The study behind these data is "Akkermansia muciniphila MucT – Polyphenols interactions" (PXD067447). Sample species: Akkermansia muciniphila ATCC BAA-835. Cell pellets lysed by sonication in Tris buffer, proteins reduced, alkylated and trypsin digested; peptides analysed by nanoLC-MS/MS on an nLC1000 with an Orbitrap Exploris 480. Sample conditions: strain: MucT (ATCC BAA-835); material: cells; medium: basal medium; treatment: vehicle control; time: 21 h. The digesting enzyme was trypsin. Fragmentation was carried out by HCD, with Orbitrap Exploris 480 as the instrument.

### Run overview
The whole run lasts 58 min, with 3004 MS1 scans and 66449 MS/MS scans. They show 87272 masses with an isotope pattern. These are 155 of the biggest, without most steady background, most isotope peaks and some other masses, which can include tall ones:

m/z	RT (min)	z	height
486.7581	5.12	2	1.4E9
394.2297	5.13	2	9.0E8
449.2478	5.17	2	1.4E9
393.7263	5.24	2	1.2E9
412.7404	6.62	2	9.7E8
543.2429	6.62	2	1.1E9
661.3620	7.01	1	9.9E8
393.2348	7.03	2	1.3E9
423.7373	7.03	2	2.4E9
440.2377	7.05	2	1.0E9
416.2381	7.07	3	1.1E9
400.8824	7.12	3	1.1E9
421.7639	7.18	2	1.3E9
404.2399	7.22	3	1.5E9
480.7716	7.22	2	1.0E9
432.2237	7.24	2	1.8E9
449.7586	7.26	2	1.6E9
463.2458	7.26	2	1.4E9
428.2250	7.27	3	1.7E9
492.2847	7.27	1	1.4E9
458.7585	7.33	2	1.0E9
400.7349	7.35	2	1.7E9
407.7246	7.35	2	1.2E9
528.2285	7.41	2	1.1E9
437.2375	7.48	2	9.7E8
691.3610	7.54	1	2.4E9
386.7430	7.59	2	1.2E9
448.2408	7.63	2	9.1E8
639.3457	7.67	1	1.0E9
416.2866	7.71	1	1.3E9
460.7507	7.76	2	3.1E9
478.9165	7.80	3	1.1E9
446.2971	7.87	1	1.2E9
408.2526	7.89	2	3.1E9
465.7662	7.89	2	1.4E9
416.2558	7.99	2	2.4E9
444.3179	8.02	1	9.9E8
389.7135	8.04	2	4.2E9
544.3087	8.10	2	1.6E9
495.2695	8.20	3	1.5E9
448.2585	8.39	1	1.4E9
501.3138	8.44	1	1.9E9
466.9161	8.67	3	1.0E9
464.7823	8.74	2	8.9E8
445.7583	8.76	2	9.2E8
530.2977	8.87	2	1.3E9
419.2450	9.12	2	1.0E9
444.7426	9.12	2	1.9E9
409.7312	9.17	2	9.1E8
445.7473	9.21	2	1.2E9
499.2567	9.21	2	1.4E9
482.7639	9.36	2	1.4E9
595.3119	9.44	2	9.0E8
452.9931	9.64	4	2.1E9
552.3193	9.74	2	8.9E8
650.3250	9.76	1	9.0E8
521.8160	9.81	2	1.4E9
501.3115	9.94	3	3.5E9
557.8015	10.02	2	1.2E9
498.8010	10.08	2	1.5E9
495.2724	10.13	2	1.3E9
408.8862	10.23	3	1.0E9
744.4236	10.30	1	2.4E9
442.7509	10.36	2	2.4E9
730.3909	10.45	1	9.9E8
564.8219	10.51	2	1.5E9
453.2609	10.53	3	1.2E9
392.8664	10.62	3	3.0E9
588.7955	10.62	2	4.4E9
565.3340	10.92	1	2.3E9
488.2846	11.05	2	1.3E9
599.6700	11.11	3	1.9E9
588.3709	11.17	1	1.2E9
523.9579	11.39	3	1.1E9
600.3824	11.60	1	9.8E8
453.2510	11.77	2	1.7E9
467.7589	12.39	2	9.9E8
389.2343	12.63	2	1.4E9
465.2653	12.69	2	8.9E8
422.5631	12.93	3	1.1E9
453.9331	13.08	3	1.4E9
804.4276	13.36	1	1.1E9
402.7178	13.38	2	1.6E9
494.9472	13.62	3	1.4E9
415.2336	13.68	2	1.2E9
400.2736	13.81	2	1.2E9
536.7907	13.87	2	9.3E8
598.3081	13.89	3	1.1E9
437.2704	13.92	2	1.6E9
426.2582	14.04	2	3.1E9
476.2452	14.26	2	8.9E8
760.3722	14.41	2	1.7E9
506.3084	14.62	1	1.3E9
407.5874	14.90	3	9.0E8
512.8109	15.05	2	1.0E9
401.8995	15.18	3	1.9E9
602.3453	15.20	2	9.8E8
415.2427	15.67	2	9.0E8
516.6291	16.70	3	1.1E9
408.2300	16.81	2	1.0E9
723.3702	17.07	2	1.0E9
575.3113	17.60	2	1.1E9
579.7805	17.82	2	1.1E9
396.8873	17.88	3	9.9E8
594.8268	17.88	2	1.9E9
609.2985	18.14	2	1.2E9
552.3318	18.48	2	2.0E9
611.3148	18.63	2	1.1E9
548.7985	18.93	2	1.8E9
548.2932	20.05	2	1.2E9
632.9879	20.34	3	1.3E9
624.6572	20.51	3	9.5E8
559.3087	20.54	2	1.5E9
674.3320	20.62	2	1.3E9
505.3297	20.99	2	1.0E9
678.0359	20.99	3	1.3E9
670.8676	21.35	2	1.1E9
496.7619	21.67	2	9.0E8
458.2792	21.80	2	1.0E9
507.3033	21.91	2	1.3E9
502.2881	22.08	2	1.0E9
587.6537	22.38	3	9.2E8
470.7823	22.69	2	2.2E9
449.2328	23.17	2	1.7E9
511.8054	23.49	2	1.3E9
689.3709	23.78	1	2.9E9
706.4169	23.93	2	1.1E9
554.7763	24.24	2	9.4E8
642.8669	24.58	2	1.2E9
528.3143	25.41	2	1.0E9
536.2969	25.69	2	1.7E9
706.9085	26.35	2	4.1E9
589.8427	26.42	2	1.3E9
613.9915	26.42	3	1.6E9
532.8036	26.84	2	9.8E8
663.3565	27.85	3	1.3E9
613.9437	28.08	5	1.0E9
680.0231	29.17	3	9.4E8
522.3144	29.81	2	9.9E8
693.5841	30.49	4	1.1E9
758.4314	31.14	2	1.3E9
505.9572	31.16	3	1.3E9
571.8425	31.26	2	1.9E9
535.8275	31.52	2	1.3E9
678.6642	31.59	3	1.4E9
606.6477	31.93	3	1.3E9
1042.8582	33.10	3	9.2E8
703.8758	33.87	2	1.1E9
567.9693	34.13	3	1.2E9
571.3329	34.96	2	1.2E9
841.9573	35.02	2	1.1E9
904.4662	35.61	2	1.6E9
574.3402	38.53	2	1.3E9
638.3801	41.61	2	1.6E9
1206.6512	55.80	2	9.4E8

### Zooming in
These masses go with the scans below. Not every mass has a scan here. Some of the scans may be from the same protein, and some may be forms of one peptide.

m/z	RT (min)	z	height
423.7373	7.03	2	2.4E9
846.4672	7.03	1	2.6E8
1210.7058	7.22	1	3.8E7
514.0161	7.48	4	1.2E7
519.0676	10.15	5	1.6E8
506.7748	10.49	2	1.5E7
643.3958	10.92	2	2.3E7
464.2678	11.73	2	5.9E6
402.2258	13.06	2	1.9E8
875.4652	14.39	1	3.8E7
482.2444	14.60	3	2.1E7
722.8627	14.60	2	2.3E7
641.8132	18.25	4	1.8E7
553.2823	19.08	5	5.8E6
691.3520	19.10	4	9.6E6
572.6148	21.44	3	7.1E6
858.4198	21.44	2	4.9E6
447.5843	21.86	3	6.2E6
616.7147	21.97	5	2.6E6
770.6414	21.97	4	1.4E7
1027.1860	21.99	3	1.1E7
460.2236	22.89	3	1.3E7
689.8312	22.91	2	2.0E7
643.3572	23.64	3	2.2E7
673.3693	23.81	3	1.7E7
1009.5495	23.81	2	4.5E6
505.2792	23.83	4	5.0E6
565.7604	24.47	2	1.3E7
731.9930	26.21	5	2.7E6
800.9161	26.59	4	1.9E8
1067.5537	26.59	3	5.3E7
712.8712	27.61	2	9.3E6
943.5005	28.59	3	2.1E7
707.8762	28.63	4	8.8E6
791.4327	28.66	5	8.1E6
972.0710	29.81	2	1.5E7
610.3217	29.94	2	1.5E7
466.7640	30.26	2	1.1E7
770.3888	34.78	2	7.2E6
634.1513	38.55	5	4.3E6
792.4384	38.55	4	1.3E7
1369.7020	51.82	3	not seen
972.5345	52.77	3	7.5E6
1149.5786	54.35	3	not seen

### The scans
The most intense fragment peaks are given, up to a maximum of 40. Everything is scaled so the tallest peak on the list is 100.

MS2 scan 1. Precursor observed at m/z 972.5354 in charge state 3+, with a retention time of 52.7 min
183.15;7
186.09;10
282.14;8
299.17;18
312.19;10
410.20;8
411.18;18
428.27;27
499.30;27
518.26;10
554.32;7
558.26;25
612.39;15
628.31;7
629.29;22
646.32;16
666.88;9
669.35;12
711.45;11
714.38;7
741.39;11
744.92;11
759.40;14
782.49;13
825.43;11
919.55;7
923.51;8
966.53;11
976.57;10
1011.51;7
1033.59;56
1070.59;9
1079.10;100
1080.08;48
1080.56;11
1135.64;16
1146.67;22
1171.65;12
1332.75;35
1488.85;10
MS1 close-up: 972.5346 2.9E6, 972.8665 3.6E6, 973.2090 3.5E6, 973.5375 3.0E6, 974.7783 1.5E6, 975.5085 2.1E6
Peptide call: QGLEFALPITIEDGVWIGGHAVIAPGVR
Confidence: firm
Protein: Acetyltransferase (Amuc_0384, B2UNB1)
Fragment annotation: 1079.10 y21++, 1033.59 y11, 1332.75 y13, 499.30 y5, 558.26 b5-NH3, 1146.67 y12, 629.29 b6-NH3, 411.18 b4-NH3, 299.17 b3, 646.32 b6, 1135.64 y22++, 612.39 y6, 759.40 b7, 782.49 y8, 669.35 PITIED internal, 741.39 b7-H2O, 711.45 y7, 744.92 y15++, 966.53 prec-H2O+++, 186.09 b2, 1488.85 y15, 976.57 y10, 312.19 PIT internal, 666.88 y13++, 1070.59 b10, 282.14 b3-NH3, 410.20 b4-H2O, 923.51 y18++, 919.55 y9, 628.31 b6-H2O, 554.32 PITIE internal

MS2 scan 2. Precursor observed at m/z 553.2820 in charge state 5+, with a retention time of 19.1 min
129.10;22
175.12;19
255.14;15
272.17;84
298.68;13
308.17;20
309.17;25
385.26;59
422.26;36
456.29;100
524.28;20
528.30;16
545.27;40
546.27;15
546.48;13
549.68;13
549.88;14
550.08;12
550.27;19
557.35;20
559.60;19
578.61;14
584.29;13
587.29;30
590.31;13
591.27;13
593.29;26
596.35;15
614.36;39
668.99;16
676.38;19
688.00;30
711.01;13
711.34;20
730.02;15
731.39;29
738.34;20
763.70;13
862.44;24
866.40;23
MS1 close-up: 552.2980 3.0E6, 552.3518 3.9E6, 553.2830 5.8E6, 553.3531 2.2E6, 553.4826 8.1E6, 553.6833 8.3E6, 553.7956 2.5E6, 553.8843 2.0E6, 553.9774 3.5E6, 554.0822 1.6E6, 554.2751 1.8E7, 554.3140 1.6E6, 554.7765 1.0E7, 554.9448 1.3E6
Peptide call: LRYKDADGKNQFCHTLNGSGTALPR
Confidence: firm
Protein: Serine--tRNA ligase (serS, B2UPP6)
Fragment annotation: 456.29 y4, 272.17 y2, 385.26 y3, 614.36 y6, 688.00 b18+++, 593.29 b15+++, 862.44 b7, 557.35 y5, 524.28 b9++, 676.38 b5, 175.12 y1, 559.60 b14+++, 668.99 b17+++, 596.35 y6-H2O, 255.14 y2-NH3, 549.88 prec-NH3^5, 549.68 prec-H2O^5, 298.68 y6-H2O++, 550.08 prec-NH3^5 isotope

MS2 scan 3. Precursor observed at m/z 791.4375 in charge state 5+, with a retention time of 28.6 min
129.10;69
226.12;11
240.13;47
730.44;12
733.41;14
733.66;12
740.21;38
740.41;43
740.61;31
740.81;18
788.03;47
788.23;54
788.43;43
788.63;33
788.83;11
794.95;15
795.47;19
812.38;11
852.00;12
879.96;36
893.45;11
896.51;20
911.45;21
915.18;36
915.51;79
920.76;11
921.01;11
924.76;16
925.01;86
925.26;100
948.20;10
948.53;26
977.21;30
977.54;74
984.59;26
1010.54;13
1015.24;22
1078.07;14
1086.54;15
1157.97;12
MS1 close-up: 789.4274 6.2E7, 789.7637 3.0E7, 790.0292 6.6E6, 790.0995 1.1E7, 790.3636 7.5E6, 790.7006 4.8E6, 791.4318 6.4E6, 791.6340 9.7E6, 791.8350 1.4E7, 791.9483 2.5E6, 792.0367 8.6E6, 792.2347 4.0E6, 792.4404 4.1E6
Peptide call: EKPQEAEVISVGTGGRDEKGALIEFTVKPGDRVLISK
Confidence: tentative
Protein: Co-chaperonin GroES (groES, B2UKV7), if the peptide is right
Fragment annotation: 915.51 y26+++ isotope, 977.54 y28+++ isotope, 129.10 y1-H2O, 788.23 prec-NH3^5 isotope, 240.13 b2-H2O, 788.03 prec-NH3^5, 788.43 prec-NH3^5 2nd isotope, 915.18 y26+++, 788.63 prec-NH3^5 3rd isotope, 977.21 y28+++, 948.53 y27+++ isotope, 984.59 y9, 911.45 b8, 794.95 y14++, 730.44 y13++, 812.38 b7, 893.45 b8-H2O, 948.20 y27+++

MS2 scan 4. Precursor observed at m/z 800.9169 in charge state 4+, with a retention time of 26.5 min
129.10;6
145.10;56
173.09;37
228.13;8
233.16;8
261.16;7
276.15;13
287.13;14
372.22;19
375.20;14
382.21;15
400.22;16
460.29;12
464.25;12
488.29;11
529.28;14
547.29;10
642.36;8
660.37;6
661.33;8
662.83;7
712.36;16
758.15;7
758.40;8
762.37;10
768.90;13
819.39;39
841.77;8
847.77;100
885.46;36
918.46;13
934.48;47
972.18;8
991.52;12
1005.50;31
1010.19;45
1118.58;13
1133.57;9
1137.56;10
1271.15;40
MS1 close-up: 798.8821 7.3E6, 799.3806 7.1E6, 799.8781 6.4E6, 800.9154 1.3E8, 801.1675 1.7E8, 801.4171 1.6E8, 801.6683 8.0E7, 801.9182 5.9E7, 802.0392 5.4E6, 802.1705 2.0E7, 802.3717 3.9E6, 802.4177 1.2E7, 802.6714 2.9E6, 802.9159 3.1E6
Peptide call: TAGGLFLPDTAKEKPQEAEVISVGTGGRDEK
Confidence: good
Protein: Co-chaperonin GroES (groES, B2UKV7)
Fragment annotation: 847.77 y24+++, 145.10 a2, 934.48 y26+++, 1010.19 y29+++, 1271.15 y24++, 819.39 y8, 173.09 b2, 885.46 b27+++, 1005.50 y10, 372.22 a5, 400.22 b5, 382.21 b5-H2O, 375.20 GGLF internal, 529.28 b6-H2O, 287.13 b4, 918.46 y9, 1118.58 y11, 276.15 y2, 762.37 y7, 547.29 b6, 233.16 LF-CO internal, 661.33 y6, 228.13 GGL internal, 642.36 b7-H2O, 972.18 y27+++, 261.16 LF internal, 660.37 b7, 129.10 y1-H2O

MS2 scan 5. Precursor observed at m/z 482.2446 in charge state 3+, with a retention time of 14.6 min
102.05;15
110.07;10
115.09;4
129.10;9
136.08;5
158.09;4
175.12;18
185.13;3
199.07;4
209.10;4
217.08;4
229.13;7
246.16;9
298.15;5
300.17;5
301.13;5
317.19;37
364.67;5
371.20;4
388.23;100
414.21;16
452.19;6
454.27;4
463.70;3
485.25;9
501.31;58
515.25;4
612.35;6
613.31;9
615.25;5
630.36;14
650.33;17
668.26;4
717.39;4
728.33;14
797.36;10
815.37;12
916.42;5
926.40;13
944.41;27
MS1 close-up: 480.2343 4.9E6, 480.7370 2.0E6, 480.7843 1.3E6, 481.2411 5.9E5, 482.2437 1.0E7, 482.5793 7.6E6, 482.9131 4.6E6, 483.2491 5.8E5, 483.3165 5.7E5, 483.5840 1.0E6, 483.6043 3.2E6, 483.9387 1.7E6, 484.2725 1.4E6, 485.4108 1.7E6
Peptide call: LYHAQDSELAAAR
Confidence: firm
Protein: Acetyltransferase (Amuc_0384, B2UNB1)
Fragment annotation: 388.23 y4, 501.31 y5, 317.19 y3, 944.41 b8, 175.12 y1, 414.21 b3, 102.05 Imm-E, 728.33 b6, 630.36 y6, 926.40 b8-H2O, 815.37 b7, 797.36 b7-H2O, 110.07 Imm-H, 246.16 y2, 485.25 b4, 613.31 b5, 229.13 y2-NH3, 612.35 y6-H2O, 452.19 HAQD internal, 300.17 y3-NH3, 301.13 YH internal, 298.15 b5-H2O++, 916.42 a8, 136.08 Imm-Y, 364.67 b6++, 717.39 y7, 371.20 y4-NH3, 209.10 HA internal, 199.07 SE-H2O internal, 158.09 y1-NH3, 217.08 SE internal, 463.70 b8-H2O++, 185.13 LA internal

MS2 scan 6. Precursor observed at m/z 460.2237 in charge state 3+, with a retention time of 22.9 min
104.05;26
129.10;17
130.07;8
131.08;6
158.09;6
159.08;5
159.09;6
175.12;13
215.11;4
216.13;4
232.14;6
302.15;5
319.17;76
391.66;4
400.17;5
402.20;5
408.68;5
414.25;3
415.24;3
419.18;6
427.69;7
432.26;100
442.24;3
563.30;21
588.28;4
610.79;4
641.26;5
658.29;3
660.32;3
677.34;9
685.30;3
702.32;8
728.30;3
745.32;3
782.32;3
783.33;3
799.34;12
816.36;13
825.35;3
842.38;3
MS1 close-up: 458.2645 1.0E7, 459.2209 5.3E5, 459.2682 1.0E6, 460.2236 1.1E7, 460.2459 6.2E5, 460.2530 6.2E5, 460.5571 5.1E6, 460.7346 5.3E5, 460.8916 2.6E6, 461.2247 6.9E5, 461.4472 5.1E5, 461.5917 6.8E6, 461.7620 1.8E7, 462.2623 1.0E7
Peptide call: ASKDWNNMLSGR
Confidence: firm
Protein: Acetyltransferase (Amuc_0384, B2UNB1)
Fragment annotation: 432.26 y4, 319.17 y3, 104.05 Imm-M, 563.30 y5, 816.36 b7, 175.12 y1, 799.34 b7-NH3, 677.34 y6, 702.32 b6, 232.14 y2, 131.08 a2, 159.09 Imm-W, 158.09 y1-NH3, 302.15 y3-NH3, 159.08 b2, 408.68 b7++, 400.17 b7-NH3++, 402.20 b4, 610.79 y10++, 215.11 y2-NH3, 216.13 SK internal, 588.28 b5, 660.32 y6-NH3, 685.30 b6-NH3, 414.25 y4-H2O

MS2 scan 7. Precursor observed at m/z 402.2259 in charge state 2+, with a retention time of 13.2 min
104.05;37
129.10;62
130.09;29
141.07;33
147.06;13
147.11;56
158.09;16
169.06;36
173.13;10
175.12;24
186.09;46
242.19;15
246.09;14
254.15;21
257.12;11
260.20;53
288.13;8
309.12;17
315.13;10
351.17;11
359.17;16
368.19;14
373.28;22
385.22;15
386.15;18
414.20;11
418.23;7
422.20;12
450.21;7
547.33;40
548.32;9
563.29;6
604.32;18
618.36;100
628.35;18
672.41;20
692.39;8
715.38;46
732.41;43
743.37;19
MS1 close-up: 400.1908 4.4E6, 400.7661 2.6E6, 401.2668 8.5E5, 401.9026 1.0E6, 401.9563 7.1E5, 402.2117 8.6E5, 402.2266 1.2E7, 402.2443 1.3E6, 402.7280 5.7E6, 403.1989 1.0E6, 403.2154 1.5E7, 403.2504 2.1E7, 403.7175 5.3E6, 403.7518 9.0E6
Peptide call: no reliable match

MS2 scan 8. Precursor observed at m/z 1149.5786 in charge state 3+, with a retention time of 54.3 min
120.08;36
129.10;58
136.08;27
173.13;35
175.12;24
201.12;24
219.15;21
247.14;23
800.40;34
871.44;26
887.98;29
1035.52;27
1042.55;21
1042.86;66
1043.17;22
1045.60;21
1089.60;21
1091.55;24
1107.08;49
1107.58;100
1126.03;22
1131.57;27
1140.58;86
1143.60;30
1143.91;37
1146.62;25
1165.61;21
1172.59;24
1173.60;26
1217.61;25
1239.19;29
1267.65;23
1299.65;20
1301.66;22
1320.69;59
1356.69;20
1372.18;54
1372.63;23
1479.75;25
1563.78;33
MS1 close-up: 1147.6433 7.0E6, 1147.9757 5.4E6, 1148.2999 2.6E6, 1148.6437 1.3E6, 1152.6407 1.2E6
Peptide call: no peptide assigned

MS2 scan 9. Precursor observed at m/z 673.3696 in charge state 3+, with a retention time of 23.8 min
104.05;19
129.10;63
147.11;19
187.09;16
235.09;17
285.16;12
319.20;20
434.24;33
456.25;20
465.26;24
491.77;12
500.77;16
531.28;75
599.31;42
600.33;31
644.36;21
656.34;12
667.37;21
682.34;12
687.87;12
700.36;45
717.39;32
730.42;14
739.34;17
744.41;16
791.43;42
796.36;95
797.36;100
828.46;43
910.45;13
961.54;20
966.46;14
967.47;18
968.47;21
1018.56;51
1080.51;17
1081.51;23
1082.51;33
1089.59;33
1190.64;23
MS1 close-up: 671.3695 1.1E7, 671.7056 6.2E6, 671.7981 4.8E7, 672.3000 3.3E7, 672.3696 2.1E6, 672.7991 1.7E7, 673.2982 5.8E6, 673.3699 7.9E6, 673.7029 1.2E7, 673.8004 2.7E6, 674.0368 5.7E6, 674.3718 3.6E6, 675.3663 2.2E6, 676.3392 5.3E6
Peptide call: RIEAETKTAGGLFLPDTAK
Confidence: firm
Protein: Co-chaperonin GroES (groES, B2UKV7)
Fragment annotation: 531.28 y5, 129.10 y1-H2O, 1018.56 y10, 700.36 b6, 828.46 b7, 599.31 b5, 791.43 y7, 1089.59 y11, 465.26 b8++, 1190.64 y12, 644.36 y6, 667.37 prec-H2O+++, 456.25 b8-H2O++, 319.20 y3, 961.54 y9, 147.11 y1, 744.41 b14++, 500.77 b9++, 491.77 b9-H2O++, 687.87 b13++
Likely also present: MMNGIGGSGDFTR [z=2] - 739.34 y7, 796.36 y8, 966.46 y10, 1080.51 y11

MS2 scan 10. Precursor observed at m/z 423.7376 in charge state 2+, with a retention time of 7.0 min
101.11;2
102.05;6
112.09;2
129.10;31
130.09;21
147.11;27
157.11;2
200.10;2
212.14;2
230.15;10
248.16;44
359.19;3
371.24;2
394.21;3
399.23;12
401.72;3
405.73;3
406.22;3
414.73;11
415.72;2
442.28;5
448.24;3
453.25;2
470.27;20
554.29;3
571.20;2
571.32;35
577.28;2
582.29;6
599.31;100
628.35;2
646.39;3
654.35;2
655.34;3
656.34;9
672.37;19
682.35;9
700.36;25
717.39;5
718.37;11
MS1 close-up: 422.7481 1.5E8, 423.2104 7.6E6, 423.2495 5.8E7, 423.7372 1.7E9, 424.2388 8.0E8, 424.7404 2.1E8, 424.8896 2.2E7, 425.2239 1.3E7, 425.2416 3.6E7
Compared with scan 9, this peptide measures about 1171.63 Da lighter. Shared peaks include that scan's b5, b6 and y1.
Peptide call: RIEAETK
Confidence: firm
Protein: Co-chaperonin GroES (groES, B2UKV7)
Fragment annotation: 599.31 b5, 248.16 y2, 571.32 a5, 129.10 y1-H2O, 147.11 y1, 700.36 b6, 130.09 y1-NH3, 470.27 b4, 672.37 a6, 399.23 b3, 414.73 prec-H2O++, 230.15 y2-H2O, 682.35 b6-H2O, 582.29 b5-NH3, 102.05 Imm-E, 442.28 a4, 359.19 y3-H2O, 448.24 y4, 453.25 b4-NH3, 101.11 Imm-K, 112.09 Imm-R-NH3, 577.28 y5, 371.24 a3

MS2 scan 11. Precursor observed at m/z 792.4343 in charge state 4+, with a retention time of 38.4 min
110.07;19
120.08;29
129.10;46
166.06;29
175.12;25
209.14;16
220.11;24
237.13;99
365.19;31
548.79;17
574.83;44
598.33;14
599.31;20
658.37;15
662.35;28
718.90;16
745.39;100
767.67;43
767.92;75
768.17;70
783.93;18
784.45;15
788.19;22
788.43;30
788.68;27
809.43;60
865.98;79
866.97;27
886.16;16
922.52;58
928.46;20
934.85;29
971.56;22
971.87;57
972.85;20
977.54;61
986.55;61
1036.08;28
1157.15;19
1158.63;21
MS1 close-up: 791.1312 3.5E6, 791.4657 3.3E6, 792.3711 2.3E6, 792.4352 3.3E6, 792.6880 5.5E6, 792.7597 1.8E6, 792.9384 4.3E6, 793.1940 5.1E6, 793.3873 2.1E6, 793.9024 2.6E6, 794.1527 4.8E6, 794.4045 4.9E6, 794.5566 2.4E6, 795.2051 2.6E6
Peptide call: VHQFDKVELVQILKPEDSFRELEVLR
Confidence: good
Protein: Serine--tRNA ligase (serS, B2UPP6)
Fragment annotation: 745.39 y12++, 237.13 b2, 865.98 y14++, 767.92 y25++++ isotope, 768.17 y25++++ 2nd isotope, 977.54 y24+++, 986.55 y16++, 809.43 y13++, 922.52 y15++, 574.83 y9++, 767.67 y25++++, 365.19 b3, 788.43 prec-NH3++++ isotope, 934.85 y23+++, 120.08 Imm-F, 1036.08 y17++, 662.35 b11++, 788.68 prec-NH3++++ 2nd isotope, 175.12 y1, 788.19 prec-NH3++++, 110.07 Imm-H, 1157.15 y19++, 548.79 b9++, 209.14 a2, 718.90 b12++, 598.33 b10++

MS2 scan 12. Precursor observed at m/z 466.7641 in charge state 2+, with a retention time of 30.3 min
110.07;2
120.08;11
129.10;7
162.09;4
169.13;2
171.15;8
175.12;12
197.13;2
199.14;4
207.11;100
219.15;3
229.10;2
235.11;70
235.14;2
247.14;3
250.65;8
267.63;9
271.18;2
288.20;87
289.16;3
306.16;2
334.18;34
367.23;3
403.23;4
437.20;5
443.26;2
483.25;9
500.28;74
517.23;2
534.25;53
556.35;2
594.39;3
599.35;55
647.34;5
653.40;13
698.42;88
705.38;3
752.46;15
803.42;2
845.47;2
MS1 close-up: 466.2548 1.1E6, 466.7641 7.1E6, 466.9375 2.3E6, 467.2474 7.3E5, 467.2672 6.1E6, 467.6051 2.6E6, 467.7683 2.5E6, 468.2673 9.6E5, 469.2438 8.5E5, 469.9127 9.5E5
Peptide call: SFVVPDLR
Confidence: firm
Protein: LUD domain-containing protein (Amuc_1287, B2URM7)
Fragment annotation: 207.11 a2, 698.42 y6, 288.20 y2, 500.28 y4, 235.11 b2, 599.35 y5, 334.18 b3, 175.12 y1, 120.08 Imm-F, 483.25 y4-NH3, 171.15 VV-CO internal, 250.65 y4++, 403.23 y3, 199.14 VV internal, 219.15 FV-CO internal, 247.14 FV internal, 197.13 VP internal, 443.26 FVVP internal, 169.13 VP-CO internal, 271.18 y2-NH3

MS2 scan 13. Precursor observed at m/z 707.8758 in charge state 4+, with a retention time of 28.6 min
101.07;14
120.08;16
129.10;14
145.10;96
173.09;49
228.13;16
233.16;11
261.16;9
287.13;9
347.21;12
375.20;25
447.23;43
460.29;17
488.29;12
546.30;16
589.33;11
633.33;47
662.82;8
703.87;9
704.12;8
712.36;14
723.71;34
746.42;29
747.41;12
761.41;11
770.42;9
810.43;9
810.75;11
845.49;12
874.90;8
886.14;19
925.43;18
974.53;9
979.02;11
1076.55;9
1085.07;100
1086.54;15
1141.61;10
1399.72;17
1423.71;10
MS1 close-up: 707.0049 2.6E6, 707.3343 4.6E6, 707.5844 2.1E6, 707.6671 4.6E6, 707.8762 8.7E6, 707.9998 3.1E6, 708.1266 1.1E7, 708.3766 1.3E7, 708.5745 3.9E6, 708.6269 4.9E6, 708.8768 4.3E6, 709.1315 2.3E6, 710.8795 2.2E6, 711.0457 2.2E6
Compared with scan 4, this peptide measures about 372.16 Da lighter. Shared peaks include that scan's b2 and b4. Moved by the same mass, divided by the ion's charge: scan 4's y8 to 447.23 (y5 here), y9 to 546.30 (y6 here), y10 to 633.33 (y7 here), y11 to 746.42 (y8 here), y24++ to 1085.07 (y21++ here).
Peptide call: TAGGLFLPDTAKEKPQEAEVISVGTGGR
Confidence: good
Protein: Co-chaperonin GroES (groES, B2UKV7)
Fragment annotation: 1085.07 y21++, 145.10 a2, 173.09 b2, 633.33 y7, 447.23 y5, 723.71 y21+++, 746.42 y8, 375.20 GGLF internal, 886.14 y26+++, 1399.72 y14, 120.08 Imm-F, 546.30 y6, 228.13 GGL internal, 101.07 Imm-Q, 845.49 y9, 233.16 LF-CO internal, 761.41 y22+++, 979.02 y19++, 1141.61 y22++, 1076.55 y21-NH3++, 810.43 y23+++, 287.13 b4, 974.53 y10, 261.16 LF internal

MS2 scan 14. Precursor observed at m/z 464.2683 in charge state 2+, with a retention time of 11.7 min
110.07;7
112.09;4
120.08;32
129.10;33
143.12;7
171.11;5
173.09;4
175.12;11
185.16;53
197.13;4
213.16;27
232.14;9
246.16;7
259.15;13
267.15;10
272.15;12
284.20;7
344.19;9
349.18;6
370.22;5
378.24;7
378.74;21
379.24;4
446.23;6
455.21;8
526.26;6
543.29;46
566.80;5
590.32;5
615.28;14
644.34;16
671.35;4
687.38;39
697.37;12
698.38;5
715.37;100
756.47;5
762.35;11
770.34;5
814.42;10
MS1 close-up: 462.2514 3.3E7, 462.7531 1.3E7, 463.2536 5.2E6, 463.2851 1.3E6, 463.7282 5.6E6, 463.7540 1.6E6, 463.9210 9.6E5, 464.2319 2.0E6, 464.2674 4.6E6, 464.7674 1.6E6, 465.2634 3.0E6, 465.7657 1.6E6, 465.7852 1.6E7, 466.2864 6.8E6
Peptide call: LVATPAEAR
Confidence: firm
Protein: LUD domain-containing protein (Amuc_1287, B2URM7)
Fragment annotation: 715.37 y7, 185.16 a2, 543.29 y5, 213.16 b2, 644.34 y6, 697.37 y7-H2O, 272.15 y5++, 175.12 y1, 246.16 y2, 284.20 b3, 143.12 VA-CO internal, 349.18 y7-H2O++, 446.23 y4, 526.26 y5-NH3, 171.11 VA internal, 112.09 Imm-R-NH3, 173.09 AT internal

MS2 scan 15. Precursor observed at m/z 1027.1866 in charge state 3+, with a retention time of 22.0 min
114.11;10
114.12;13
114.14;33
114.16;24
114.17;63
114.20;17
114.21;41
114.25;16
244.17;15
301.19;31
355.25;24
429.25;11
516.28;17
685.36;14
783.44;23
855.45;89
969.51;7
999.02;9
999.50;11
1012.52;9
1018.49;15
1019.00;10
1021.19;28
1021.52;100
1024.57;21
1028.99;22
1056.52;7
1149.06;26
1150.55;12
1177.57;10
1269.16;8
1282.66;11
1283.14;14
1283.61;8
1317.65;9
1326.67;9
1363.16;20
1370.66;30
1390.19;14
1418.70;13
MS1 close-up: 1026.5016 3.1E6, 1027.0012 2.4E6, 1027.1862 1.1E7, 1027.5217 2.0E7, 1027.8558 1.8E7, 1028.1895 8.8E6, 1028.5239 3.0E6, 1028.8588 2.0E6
Peptide call: VVRPVTEKDREVWDTGENGEGPLSQGPK
Confidence: good
Protein: Acetyltransferase (Amuc_0384, B2UNB1)
Fragment annotation: 1021.52 prec-NH3+++, 855.45 b14++, 301.19 y3, 1370.66 y14, 1021.19 prec-H2O+++, 1149.06 b20++, 355.25 b3, 783.44 y8, 1024.57 b9, 1363.16 y25++, 516.28 y5, 244.17 y2, 1390.19 b25++, 1418.70 b26++, 429.25 y4, 1177.57 b21++, 999.02 b17++, 1317.65 b24-NH3++, 969.51 y10

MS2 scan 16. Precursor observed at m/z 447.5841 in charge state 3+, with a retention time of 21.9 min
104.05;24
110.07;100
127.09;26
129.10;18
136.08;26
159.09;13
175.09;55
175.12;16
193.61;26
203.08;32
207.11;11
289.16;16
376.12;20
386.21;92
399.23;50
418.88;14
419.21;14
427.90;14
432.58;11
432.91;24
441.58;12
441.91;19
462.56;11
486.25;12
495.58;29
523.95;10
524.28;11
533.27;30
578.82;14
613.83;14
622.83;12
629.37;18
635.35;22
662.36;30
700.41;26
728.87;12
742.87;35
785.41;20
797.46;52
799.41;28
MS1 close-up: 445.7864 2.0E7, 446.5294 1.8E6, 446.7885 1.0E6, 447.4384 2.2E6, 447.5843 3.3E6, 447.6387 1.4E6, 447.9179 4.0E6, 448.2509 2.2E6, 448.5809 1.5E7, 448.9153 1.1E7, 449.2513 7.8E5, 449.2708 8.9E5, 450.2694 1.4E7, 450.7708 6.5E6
Peptide call: IARQQCVRGGPR
Confidence: speculative
Fragment annotation: 386.21 y4, 799.41 b7, 193.61 y4++, 441.91 prec-NH3+++, 175.12 y1, 441.58 prec-H2O+++

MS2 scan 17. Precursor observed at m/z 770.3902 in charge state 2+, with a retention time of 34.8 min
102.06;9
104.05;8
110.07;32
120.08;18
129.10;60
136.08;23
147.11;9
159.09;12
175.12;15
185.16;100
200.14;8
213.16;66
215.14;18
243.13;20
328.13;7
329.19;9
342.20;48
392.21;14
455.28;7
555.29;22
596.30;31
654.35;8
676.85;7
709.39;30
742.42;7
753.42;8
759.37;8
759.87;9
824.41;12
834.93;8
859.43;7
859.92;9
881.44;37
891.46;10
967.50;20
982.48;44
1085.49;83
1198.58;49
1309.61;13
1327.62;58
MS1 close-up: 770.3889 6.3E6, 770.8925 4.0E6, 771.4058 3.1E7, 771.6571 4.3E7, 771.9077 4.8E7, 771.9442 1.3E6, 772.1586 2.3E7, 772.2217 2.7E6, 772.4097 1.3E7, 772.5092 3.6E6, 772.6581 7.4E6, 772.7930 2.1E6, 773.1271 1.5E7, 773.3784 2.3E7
Peptide call: VIELCTGDLGFSSAK
Confidence: firm
Protein: Serine--tRNA ligase (serS, B2UPP6)
Fragment annotation: 185.16 a2, 1085.49 y11, 213.16 b2, 129.10 y1-H2O, 1327.62 y13, 1198.58 y12, 342.20 b3, 982.48 y10, 881.44 y9, 596.30 y6, 709.39 y7, 243.13 IE internal, 120.08 Imm-F, 215.14 IE-CO internal, 392.21 y4, 1309.61 y13-H2O, 824.41 y8, 147.11 y1, 102.06 Imm-E, 200.14 y2-H2O, 455.28 b4

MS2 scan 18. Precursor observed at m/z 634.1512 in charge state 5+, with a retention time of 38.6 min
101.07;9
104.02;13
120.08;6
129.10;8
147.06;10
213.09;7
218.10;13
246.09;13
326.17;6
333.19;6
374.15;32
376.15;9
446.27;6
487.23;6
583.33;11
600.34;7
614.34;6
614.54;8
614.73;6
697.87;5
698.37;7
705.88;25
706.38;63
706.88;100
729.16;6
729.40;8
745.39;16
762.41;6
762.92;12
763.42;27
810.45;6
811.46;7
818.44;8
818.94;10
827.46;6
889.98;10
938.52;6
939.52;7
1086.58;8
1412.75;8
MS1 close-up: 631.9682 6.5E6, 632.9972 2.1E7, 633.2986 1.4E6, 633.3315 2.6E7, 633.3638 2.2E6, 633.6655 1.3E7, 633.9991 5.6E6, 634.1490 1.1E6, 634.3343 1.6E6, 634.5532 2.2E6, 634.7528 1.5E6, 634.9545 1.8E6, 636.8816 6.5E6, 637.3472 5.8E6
Peptide call: VHQFDKVELVQILKPEDSFRELEVLR
Confidence: tentative
Protein: Serine--tRNA ligase (serS, B2UPP6), if the peptide is right
Fragment annotation: 745.39 y12++, 101.07 Imm-Q, 614.54 y25^5 isotope, 120.08 Imm-F, 614.73 y25^5 2nd isotope, 614.34 y25^5

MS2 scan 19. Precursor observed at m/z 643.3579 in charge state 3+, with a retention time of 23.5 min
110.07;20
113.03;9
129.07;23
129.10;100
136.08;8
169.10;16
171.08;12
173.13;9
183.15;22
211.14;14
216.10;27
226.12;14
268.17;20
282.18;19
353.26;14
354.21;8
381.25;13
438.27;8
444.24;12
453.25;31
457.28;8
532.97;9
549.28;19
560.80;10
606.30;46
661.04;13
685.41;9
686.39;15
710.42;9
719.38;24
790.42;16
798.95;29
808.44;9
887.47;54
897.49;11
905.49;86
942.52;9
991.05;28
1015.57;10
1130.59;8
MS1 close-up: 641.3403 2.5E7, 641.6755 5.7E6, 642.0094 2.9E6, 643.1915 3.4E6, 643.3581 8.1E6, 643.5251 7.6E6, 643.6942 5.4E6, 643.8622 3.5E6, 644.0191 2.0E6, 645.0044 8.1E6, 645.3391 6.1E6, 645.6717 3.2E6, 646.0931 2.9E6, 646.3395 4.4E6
Peptide call: unassigned

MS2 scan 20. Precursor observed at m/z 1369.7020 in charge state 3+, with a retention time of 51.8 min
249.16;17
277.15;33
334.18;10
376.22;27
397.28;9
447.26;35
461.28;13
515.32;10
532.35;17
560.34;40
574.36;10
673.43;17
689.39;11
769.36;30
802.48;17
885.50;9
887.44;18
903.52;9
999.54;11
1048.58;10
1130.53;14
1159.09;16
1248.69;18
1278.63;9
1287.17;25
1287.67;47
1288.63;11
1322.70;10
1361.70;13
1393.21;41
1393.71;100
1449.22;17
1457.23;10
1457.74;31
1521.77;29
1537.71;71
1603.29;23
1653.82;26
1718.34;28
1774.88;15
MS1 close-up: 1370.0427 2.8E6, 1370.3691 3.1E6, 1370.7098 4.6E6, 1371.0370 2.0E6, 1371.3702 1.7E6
Peptide call: LYVALLETYQQPDGSIRIPEALVPYFGADC[Propionamide]IRPEQA
Confidence: speculative
Protein: Serine--tRNA ligase (serS, B2UPP6), if the peptide is right
Fragment annotation: 1393.71 y25++ isotope, 1537.71 y13, 1287.67 y23++ isotope, 1393.21 y25++, 560.34 b5, 447.26 b4, 277.15 b2, 1457.74 y26++ isotope, 769.36 y13++, 376.22 b3, 1287.17 y23++, 887.44 y7, 532.35 a5, 673.43 b6, 249.16 a2, 802.48 b7, 1774.88 b16-NH3, 1130.53 y10, 1048.58 b9-H2O, 1322.70 b11, 1457.23 y26++, 334.18 YVA internal, 903.52 b8, 885.50 b8-H2O, 397.28 VALL internal

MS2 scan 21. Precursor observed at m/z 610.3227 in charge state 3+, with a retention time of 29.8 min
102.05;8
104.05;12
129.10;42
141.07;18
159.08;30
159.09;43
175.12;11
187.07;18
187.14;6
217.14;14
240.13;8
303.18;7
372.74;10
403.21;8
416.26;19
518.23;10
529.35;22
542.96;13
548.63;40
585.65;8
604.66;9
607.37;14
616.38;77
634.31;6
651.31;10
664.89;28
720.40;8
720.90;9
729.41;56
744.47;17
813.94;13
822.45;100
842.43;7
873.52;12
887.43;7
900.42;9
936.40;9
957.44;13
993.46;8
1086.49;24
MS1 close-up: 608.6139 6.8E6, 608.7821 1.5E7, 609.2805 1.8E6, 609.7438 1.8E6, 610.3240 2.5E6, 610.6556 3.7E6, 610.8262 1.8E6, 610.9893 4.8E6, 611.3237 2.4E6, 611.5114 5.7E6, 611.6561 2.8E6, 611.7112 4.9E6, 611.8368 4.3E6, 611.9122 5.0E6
Peptide call: unassigned

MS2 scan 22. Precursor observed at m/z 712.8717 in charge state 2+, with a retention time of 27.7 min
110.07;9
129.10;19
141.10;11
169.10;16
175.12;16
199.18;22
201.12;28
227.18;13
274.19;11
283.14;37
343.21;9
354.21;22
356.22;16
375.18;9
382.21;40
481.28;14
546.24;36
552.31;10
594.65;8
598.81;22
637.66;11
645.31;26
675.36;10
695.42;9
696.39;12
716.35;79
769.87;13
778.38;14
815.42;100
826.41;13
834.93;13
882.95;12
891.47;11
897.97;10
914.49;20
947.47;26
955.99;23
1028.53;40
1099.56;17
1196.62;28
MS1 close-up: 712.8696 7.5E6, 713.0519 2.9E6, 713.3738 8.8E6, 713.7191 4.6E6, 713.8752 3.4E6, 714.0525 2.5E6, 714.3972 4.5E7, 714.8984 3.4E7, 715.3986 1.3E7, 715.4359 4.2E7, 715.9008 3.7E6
Peptide call: DIPANVVAVGNPCR
Confidence: firm
Protein: Acetyltransferase (Amuc_0384, B2UNB1)
Fragment annotation: 815.42 y8, 716.35 y7, 1028.53 y10, 382.21 PANV internal, 283.14 PAN internal, 546.24 y5, 1196.62 y12, 201.12 a2, 645.31 y6, 598.81 y12++, 914.49 y9, 1099.56 y11, 169.10 PA internal, 175.12 y1, 481.28 PANVV internal, 141.10 PA-CO internal, 552.31 PANVVA internal, 375.18 y3

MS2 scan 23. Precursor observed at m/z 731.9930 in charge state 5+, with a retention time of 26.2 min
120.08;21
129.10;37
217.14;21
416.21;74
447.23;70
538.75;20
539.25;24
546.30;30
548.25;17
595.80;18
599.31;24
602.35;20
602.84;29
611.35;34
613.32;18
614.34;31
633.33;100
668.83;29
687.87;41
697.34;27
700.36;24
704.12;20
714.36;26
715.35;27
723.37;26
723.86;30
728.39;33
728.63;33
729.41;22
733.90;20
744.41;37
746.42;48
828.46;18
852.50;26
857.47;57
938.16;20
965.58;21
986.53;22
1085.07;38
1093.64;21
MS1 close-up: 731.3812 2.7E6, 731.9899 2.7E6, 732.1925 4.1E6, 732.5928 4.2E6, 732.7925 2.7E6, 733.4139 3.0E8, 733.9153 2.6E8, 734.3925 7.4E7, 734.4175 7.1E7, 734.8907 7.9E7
Against scan 13, this peptide measures about 827.45 Da heavier. Recurring here: scan 13's y5, y6, y7, y8 and y21++.
Peptide call: RIEAETKTAGGLFLPDTAKEKPQEAEVISVGTGGR
Confidence: good
Protein: Co-chaperonin GroES (groES, B2UKV7)
Fragment annotation: 633.33 y7, 416.21 DTAK internal, 447.23 y5, 746.42 y8, 687.87 b13++, 1085.07 y21++, 744.41 b14++, 728.39 prec-H2O^5, 614.34 b12++, 546.30 y6, 700.36 b6, 599.31 b5, 120.08 Imm-F, 828.46 b7

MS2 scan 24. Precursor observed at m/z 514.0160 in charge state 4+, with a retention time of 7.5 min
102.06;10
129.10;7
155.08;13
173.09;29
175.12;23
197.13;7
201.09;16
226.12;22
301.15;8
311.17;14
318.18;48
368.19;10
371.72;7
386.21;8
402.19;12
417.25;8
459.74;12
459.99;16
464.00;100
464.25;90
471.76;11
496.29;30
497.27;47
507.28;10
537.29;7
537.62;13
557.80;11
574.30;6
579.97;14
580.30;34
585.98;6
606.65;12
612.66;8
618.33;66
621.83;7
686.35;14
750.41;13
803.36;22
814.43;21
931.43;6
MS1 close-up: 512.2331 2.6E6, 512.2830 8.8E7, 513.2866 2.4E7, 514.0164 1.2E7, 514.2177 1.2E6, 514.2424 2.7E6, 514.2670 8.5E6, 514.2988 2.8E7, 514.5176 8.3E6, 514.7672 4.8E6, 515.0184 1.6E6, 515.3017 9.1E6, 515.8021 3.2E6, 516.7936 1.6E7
Peptide call: unknown

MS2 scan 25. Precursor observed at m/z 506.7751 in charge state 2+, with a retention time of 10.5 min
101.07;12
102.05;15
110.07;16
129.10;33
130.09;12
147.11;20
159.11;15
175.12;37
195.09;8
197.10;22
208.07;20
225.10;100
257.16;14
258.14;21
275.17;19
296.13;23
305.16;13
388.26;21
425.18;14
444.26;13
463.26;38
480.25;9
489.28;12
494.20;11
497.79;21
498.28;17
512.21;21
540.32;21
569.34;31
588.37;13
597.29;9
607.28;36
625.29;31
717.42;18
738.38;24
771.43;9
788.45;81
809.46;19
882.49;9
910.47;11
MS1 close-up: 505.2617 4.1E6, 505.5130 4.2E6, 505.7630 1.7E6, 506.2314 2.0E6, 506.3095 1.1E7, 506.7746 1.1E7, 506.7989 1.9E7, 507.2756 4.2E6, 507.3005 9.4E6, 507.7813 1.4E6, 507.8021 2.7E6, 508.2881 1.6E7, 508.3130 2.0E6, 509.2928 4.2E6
Peptide call: SHAESILQK
Confidence: firm
Protein: Serine--tRNA ligase (serS, B2UPP6)
Fragment annotation: 225.10 b2, 788.45 y7, 463.26 y8++, 607.28 b6-H2O, 129.10 y1-H2O, 625.29 b6, 738.38 b7, 296.13 b3, 197.10 a2, 512.21 b5, 388.26 y3, 258.14 y2-NH3, 147.11 y1, 275.17 y2, 717.42 y6, 110.07 Imm-H, 102.05 Imm-E, 425.18 b4, 257.16 y2-H2O, 588.37 y5, 130.09 y1-NH3, 101.07 Imm-Q, 494.20 b5-H2O, 597.29 a6, 771.43 y7-NH3

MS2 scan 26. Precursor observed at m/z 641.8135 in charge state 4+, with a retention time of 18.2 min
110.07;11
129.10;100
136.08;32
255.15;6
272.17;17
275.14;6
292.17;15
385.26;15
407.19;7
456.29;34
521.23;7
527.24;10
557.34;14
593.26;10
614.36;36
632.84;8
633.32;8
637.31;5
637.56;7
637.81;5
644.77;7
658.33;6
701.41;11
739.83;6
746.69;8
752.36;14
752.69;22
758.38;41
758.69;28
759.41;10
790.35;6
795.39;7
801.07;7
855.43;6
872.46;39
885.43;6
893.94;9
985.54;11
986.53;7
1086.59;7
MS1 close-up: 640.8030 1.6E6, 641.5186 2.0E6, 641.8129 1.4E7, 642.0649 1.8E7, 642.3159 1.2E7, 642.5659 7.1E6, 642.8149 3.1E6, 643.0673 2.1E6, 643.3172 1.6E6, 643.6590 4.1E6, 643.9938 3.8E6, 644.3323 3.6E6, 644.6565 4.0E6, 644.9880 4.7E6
Against scan 2, the neutral mass is about 198.15 Da lighter. Recurring here: that scan's y2, y3, y4, y5 and y6. Moved by the same mass, divided by the ion's charge: that scan's b15+++ to 527.24 (b13+++ here).
Peptide call: YKDADGKNQFC[Propionamide]HTLNGSGTALPR
Confidence: fair
Protein: Serine--tRNA ligase (serS, B2UPP6), if the peptide is right
Fragment annotation: 872.46 y9, 614.36 y6, 456.29 y4, 136.08 Imm-Y, 272.17 y2, 292.17 b2, 385.26 y3, 557.34 y5, 985.54 y10, 110.07 Imm-H, 593.26 b5, 527.24 b13+++, 893.94 y16++, 637.56 prec-NH3++++, 407.19 b3, 1086.59 y11, 801.07 y22+++, 275.14 b2-NH3, 255.15 y2-NH3, 790.35 b13++, 739.83 b12++, 855.43 y9-NH3, 885.43 y16-NH3++, 637.81 prec-NH3++++ isotope, 637.31 prec-H2O++++

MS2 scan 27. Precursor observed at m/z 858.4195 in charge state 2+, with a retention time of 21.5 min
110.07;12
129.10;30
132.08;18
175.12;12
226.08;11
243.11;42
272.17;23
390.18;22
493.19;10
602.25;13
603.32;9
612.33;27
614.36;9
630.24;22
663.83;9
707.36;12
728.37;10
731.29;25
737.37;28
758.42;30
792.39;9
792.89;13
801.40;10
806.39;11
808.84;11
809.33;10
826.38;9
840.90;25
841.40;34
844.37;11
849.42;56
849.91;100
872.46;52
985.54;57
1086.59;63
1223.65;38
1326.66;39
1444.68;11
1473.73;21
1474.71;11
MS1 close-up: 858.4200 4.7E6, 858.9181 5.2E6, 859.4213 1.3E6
Relative to scan 2, the neutral mass is about 1046.55 Da lighter. The peaks in common include that scan's y1, y2 and y6.
Peptide call: NQFCHTLNGSGTALPR
Confidence: firm
Protein: Serine--tRNA ligase (serS, B2UPP6)
Fragment annotation: 849.91 prec-NH3++, 1086.59 y11, 985.54 y10, 849.42 prec-H2O++, 872.46 y9, 243.11 b2, 1326.66 y13, 1223.65 y12, 758.42 y8, 737.37 y14++, 612.33 y12++, 731.29 b6, 272.17 y2, 630.24 b5, 390.18 b3, 1473.73 y14, 792.89 y15-NH3++, 602.25 a5, 110.07 Imm-H, 175.12 y1, 844.37 b7, 226.08 b2-NH3, 728.37 y14-H2O++, 801.40 y15++, 493.19 b4, 614.36 y6, 663.83 y13++, 603.32 y12-H2O++, 792.39 y15-H2O++

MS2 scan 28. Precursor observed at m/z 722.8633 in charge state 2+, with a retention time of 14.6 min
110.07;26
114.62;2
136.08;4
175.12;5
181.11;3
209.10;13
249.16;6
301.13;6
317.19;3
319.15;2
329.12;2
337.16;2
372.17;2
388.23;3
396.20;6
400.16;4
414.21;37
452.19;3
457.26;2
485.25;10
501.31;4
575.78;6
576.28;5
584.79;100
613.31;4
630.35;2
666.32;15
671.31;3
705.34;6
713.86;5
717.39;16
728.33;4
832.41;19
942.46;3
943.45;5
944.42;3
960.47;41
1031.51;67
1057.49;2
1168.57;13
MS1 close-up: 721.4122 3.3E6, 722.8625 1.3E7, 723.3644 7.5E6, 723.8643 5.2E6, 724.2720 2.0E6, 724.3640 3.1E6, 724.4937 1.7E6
Same neutral mass as scan 5, at another charge and at about the same time. Shared peaks include that scan's b5, b6, y1, y3, y4, y5, y6 and y7.
Peptide call: LYHAQDSELAAAR
Confidence: firm
Protein: Acetyltransferase (Amuc_0384, B2UNB1)
Fragment annotation: 584.79 y11++, 1031.51 y10, 960.47 y9, 414.21 b3, 110.07 Imm-H, 832.41 y8, 717.39 y7, 666.32 y12++, 209.10 HA internal, 1168.57 y11, 485.25 b4, 249.16 a2, 575.78 y11-H2O++, 301.13 YH internal, 396.20 b3-H2O, 713.86 prec-H2O++, 175.12 y1, 576.28 y11-NH3++, 943.45 y9-NH3, 501.31 y5, 136.08 Imm-Y, 613.31 b5, 728.33 b6, 388.23 y4, 942.46 y9-H2O, 181.11 HA-CO internal, 317.19 y3, 452.19 HAQD internal, 630.35 y6, 1057.49 b9, 337.16 HAQ internal, 457.26 a4, 372.17 YHA internal

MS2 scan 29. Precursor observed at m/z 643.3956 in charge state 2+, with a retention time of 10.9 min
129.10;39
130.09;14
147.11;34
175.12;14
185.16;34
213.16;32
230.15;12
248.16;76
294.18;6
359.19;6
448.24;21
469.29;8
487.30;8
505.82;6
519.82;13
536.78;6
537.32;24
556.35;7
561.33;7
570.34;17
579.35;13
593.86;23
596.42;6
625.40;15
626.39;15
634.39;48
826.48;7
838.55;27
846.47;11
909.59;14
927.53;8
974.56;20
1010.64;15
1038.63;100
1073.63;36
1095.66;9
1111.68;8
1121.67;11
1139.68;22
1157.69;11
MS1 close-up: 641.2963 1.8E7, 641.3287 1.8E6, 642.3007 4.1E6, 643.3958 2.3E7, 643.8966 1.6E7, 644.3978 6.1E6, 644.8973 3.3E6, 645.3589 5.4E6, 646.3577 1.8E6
Compared with scan 10, the neutral mass is about 439.32 Da heavier. The peaks in common include scan 10's y1, y2 and y4. Shifted by that mass: that scan's b3 to 838.55 (b7 here), b4 to 909.59 (b8 here), b5 to 1038.63 (b9 here), b6 to 1139.68 (b10 here).
Peptide call: VLVKRIEAETK
Confidence: firm
Protein: Co-chaperonin GroES (groES, B2UKV7)
Fragment annotation: 1038.63 b9, 248.16 y2, 634.39 prec-H2O++, 129.10 y1-H2O, 1073.63 y9, 185.16 a2, 147.11 y1, 213.16 b2, 838.55 b7, 537.32 y9++, 593.86 y10++, 1139.68 b10, 448.24 y4, 974.56 y8, 570.34 b10++, 1010.64 a9, 909.59 b8, 130.09 y1-NH3, 519.82 b9++, 230.15 y2-H2O, 846.47 y7, 1121.67 b10-H2O, 1111.68 a10, 561.33 b10-H2O++, 359.19 y3-H2O, 596.42 b5

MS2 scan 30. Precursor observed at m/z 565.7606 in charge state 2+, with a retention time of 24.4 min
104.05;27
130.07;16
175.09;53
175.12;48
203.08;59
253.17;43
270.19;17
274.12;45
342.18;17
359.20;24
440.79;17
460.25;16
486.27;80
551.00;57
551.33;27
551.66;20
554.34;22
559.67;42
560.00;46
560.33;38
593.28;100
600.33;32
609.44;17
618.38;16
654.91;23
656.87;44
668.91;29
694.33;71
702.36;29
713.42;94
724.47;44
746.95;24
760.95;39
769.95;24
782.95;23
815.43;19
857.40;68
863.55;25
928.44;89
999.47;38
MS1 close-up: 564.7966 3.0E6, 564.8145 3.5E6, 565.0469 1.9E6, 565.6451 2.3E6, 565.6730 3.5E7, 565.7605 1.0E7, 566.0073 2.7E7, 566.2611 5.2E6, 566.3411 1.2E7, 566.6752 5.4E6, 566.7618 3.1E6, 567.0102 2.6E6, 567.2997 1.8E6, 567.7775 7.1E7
Peptide call: MAAYTPC[Propionamide]FR
Confidence: fair
Protein: Serine--tRNA ligase (serS, B2UPP6), if the peptide is right
Fragment annotation: 593.28 y4, 928.44 y7, 694.33 y5, 857.40 y6, 203.08 b2, 175.09 a2, 175.12 y1, 274.12 b3, 999.47 y8, 104.05 Imm-M

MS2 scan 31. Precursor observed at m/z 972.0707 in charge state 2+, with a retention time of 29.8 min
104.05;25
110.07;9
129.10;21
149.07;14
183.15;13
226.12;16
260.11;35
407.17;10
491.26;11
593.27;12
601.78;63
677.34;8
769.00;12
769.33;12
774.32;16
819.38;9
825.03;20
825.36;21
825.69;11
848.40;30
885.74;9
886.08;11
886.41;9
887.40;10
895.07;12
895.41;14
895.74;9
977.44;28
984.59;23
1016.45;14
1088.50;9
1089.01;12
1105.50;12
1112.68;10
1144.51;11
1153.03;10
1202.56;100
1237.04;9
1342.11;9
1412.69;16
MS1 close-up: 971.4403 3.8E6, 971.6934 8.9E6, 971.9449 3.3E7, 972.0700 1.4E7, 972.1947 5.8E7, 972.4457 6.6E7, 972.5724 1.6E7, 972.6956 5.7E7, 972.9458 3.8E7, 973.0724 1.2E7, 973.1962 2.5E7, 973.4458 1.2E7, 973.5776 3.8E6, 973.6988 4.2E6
Peptide call: GALIEFTVKPGDRVLISK
Confidence: tentative
Protein: Co-chaperonin GroES (groES, B2UKV7), if the peptide is right
Fragment annotation: 984.59 y9, 129.10 y1-H2O, 1112.68 y10

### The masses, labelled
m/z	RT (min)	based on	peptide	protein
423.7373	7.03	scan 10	RIEAETK	groES
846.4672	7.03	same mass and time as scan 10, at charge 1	RIEAETK	groES
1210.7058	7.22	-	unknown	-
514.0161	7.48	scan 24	unknown	-
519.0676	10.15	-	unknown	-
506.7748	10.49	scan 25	SHAESILQK	serS
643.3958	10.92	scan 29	VLVKRIEAETK	groES
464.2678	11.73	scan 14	LVATPAEAR	LUD domain-containing protein (B2URM7)
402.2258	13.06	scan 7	unknown	-
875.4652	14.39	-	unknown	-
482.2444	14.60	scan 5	LYHAQDSELAAAR	Acetyltransferase (B2UNB1)
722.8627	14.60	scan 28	LYHAQDSELAAAR	Acetyltransferase (B2UNB1)
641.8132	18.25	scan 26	YKDADGKNQFC[Propionamide]HTLNGSGTALPR (uncertain)	serS, if the peptide is right
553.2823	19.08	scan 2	LRYKDADGKNQFCHTLNGSGTALPR	serS
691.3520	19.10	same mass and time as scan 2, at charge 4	LRYKDADGKNQFCHTLNGSGTALPR	serS
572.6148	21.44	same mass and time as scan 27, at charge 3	NQFCHTLNGSGTALPR	serS
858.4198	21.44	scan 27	NQFCHTLNGSGTALPR	serS
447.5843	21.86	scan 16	IARQQCVRGGPR (only a guess)	-
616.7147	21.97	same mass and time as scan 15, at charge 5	VVRPVTEKDREVWDTGENGEGPLSQGPK	Acetyltransferase (B2UNB1)
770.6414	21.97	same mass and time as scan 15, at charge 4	VVRPVTEKDREVWDTGENGEGPLSQGPK	Acetyltransferase (B2UNB1)
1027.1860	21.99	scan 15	VVRPVTEKDREVWDTGENGEGPLSQGPK	Acetyltransferase (B2UNB1)
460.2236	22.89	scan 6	ASKDWNNMLSGR	Acetyltransferase (B2UNB1)
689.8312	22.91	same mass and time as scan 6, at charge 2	ASKDWNNMLSGR	Acetyltransferase (B2UNB1)
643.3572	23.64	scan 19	unknown	-
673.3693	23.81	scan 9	RIEAETKTAGGLFLPDTAK	groES
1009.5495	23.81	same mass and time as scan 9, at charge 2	RIEAETKTAGGLFLPDTAK	groES
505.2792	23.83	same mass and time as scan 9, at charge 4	RIEAETKTAGGLFLPDTAK	groES
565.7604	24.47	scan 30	MAAYTPC[Propionamide]FR (uncertain)	serS, if the peptide is right
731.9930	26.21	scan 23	RIEAETKTAGGLFLPDTAKEKPQEAEVISVGTGGR	groES
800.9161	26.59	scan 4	TAGGLFLPDTAKEKPQEAEVISVGTGGRDEK	groES
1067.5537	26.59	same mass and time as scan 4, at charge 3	TAGGLFLPDTAKEKPQEAEVISVGTGGRDEK	groES
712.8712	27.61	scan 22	DIPANVVAVGNPCR	Acetyltransferase (B2UNB1)
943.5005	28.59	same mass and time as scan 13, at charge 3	TAGGLFLPDTAKEKPQEAEVISVGTGGR	groES
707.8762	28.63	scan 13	TAGGLFLPDTAKEKPQEAEVISVGTGGR	groES
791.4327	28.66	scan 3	EKPQEAEVISVGTGGRDEKGALIEFTVKPGDRVLISK (uncertain)	groES, if the peptide is right
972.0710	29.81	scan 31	GALIEFTVKPGDRVLISK (uncertain)	groES, if the peptide is right
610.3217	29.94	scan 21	unknown	-
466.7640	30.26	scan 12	SFVVPDLR	LUD domain-containing protein (B2URM7)
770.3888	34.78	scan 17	VIELCTGDLGFSSAK	serS
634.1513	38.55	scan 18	VHQFDKVELVQILKPEDSFRELEVLR (uncertain)	serS, if the peptide is right
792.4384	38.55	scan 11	VHQFDKVELVQILKPEDSFRELEVLR	serS
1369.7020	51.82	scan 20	LYVALLETYQQPDGSIRIPEALVPYFGADC[Propionamide]IRPEQA (only a guess)	serS, if the peptide is right
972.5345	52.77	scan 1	QGLEFALPITIEDGVWIGGHAVIAPGVR	Acetyltransferase (B2UNB1)
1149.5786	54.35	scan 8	unknown	-

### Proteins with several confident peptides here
- Scans 1, 5, 6, 15, 22 and 28: 5 peptides of Acetyltransferase (Amuc_0384, B2UNB1). These scans cover residues 2-26, 124-151 and 167-208 of its 213 residues.
- Scans 2, 11, 17, 25 and 27: 5 peptides of Serine--tRNA ligase (serS, B2UPP6). These scans cover residues 278-312, 319-333 and 366-390 of its 426 residues. Scans 18, 20, 26 and 30 may belong here too.
- Scans 4, 9, 10, 13, 23 and 29: 6 peptides of Co-chaperonin GroES (groES, B2UKV7). These scans cover residues 11-52 of its 96 residues. Scans 3 and 31 may belong here too.
- Scans 12 and 14: 2 peptides of LUD domain-containing protein (Amuc_1287, B2URM7). These scans cover residues 21-28 and 139-147 of its 210 residues.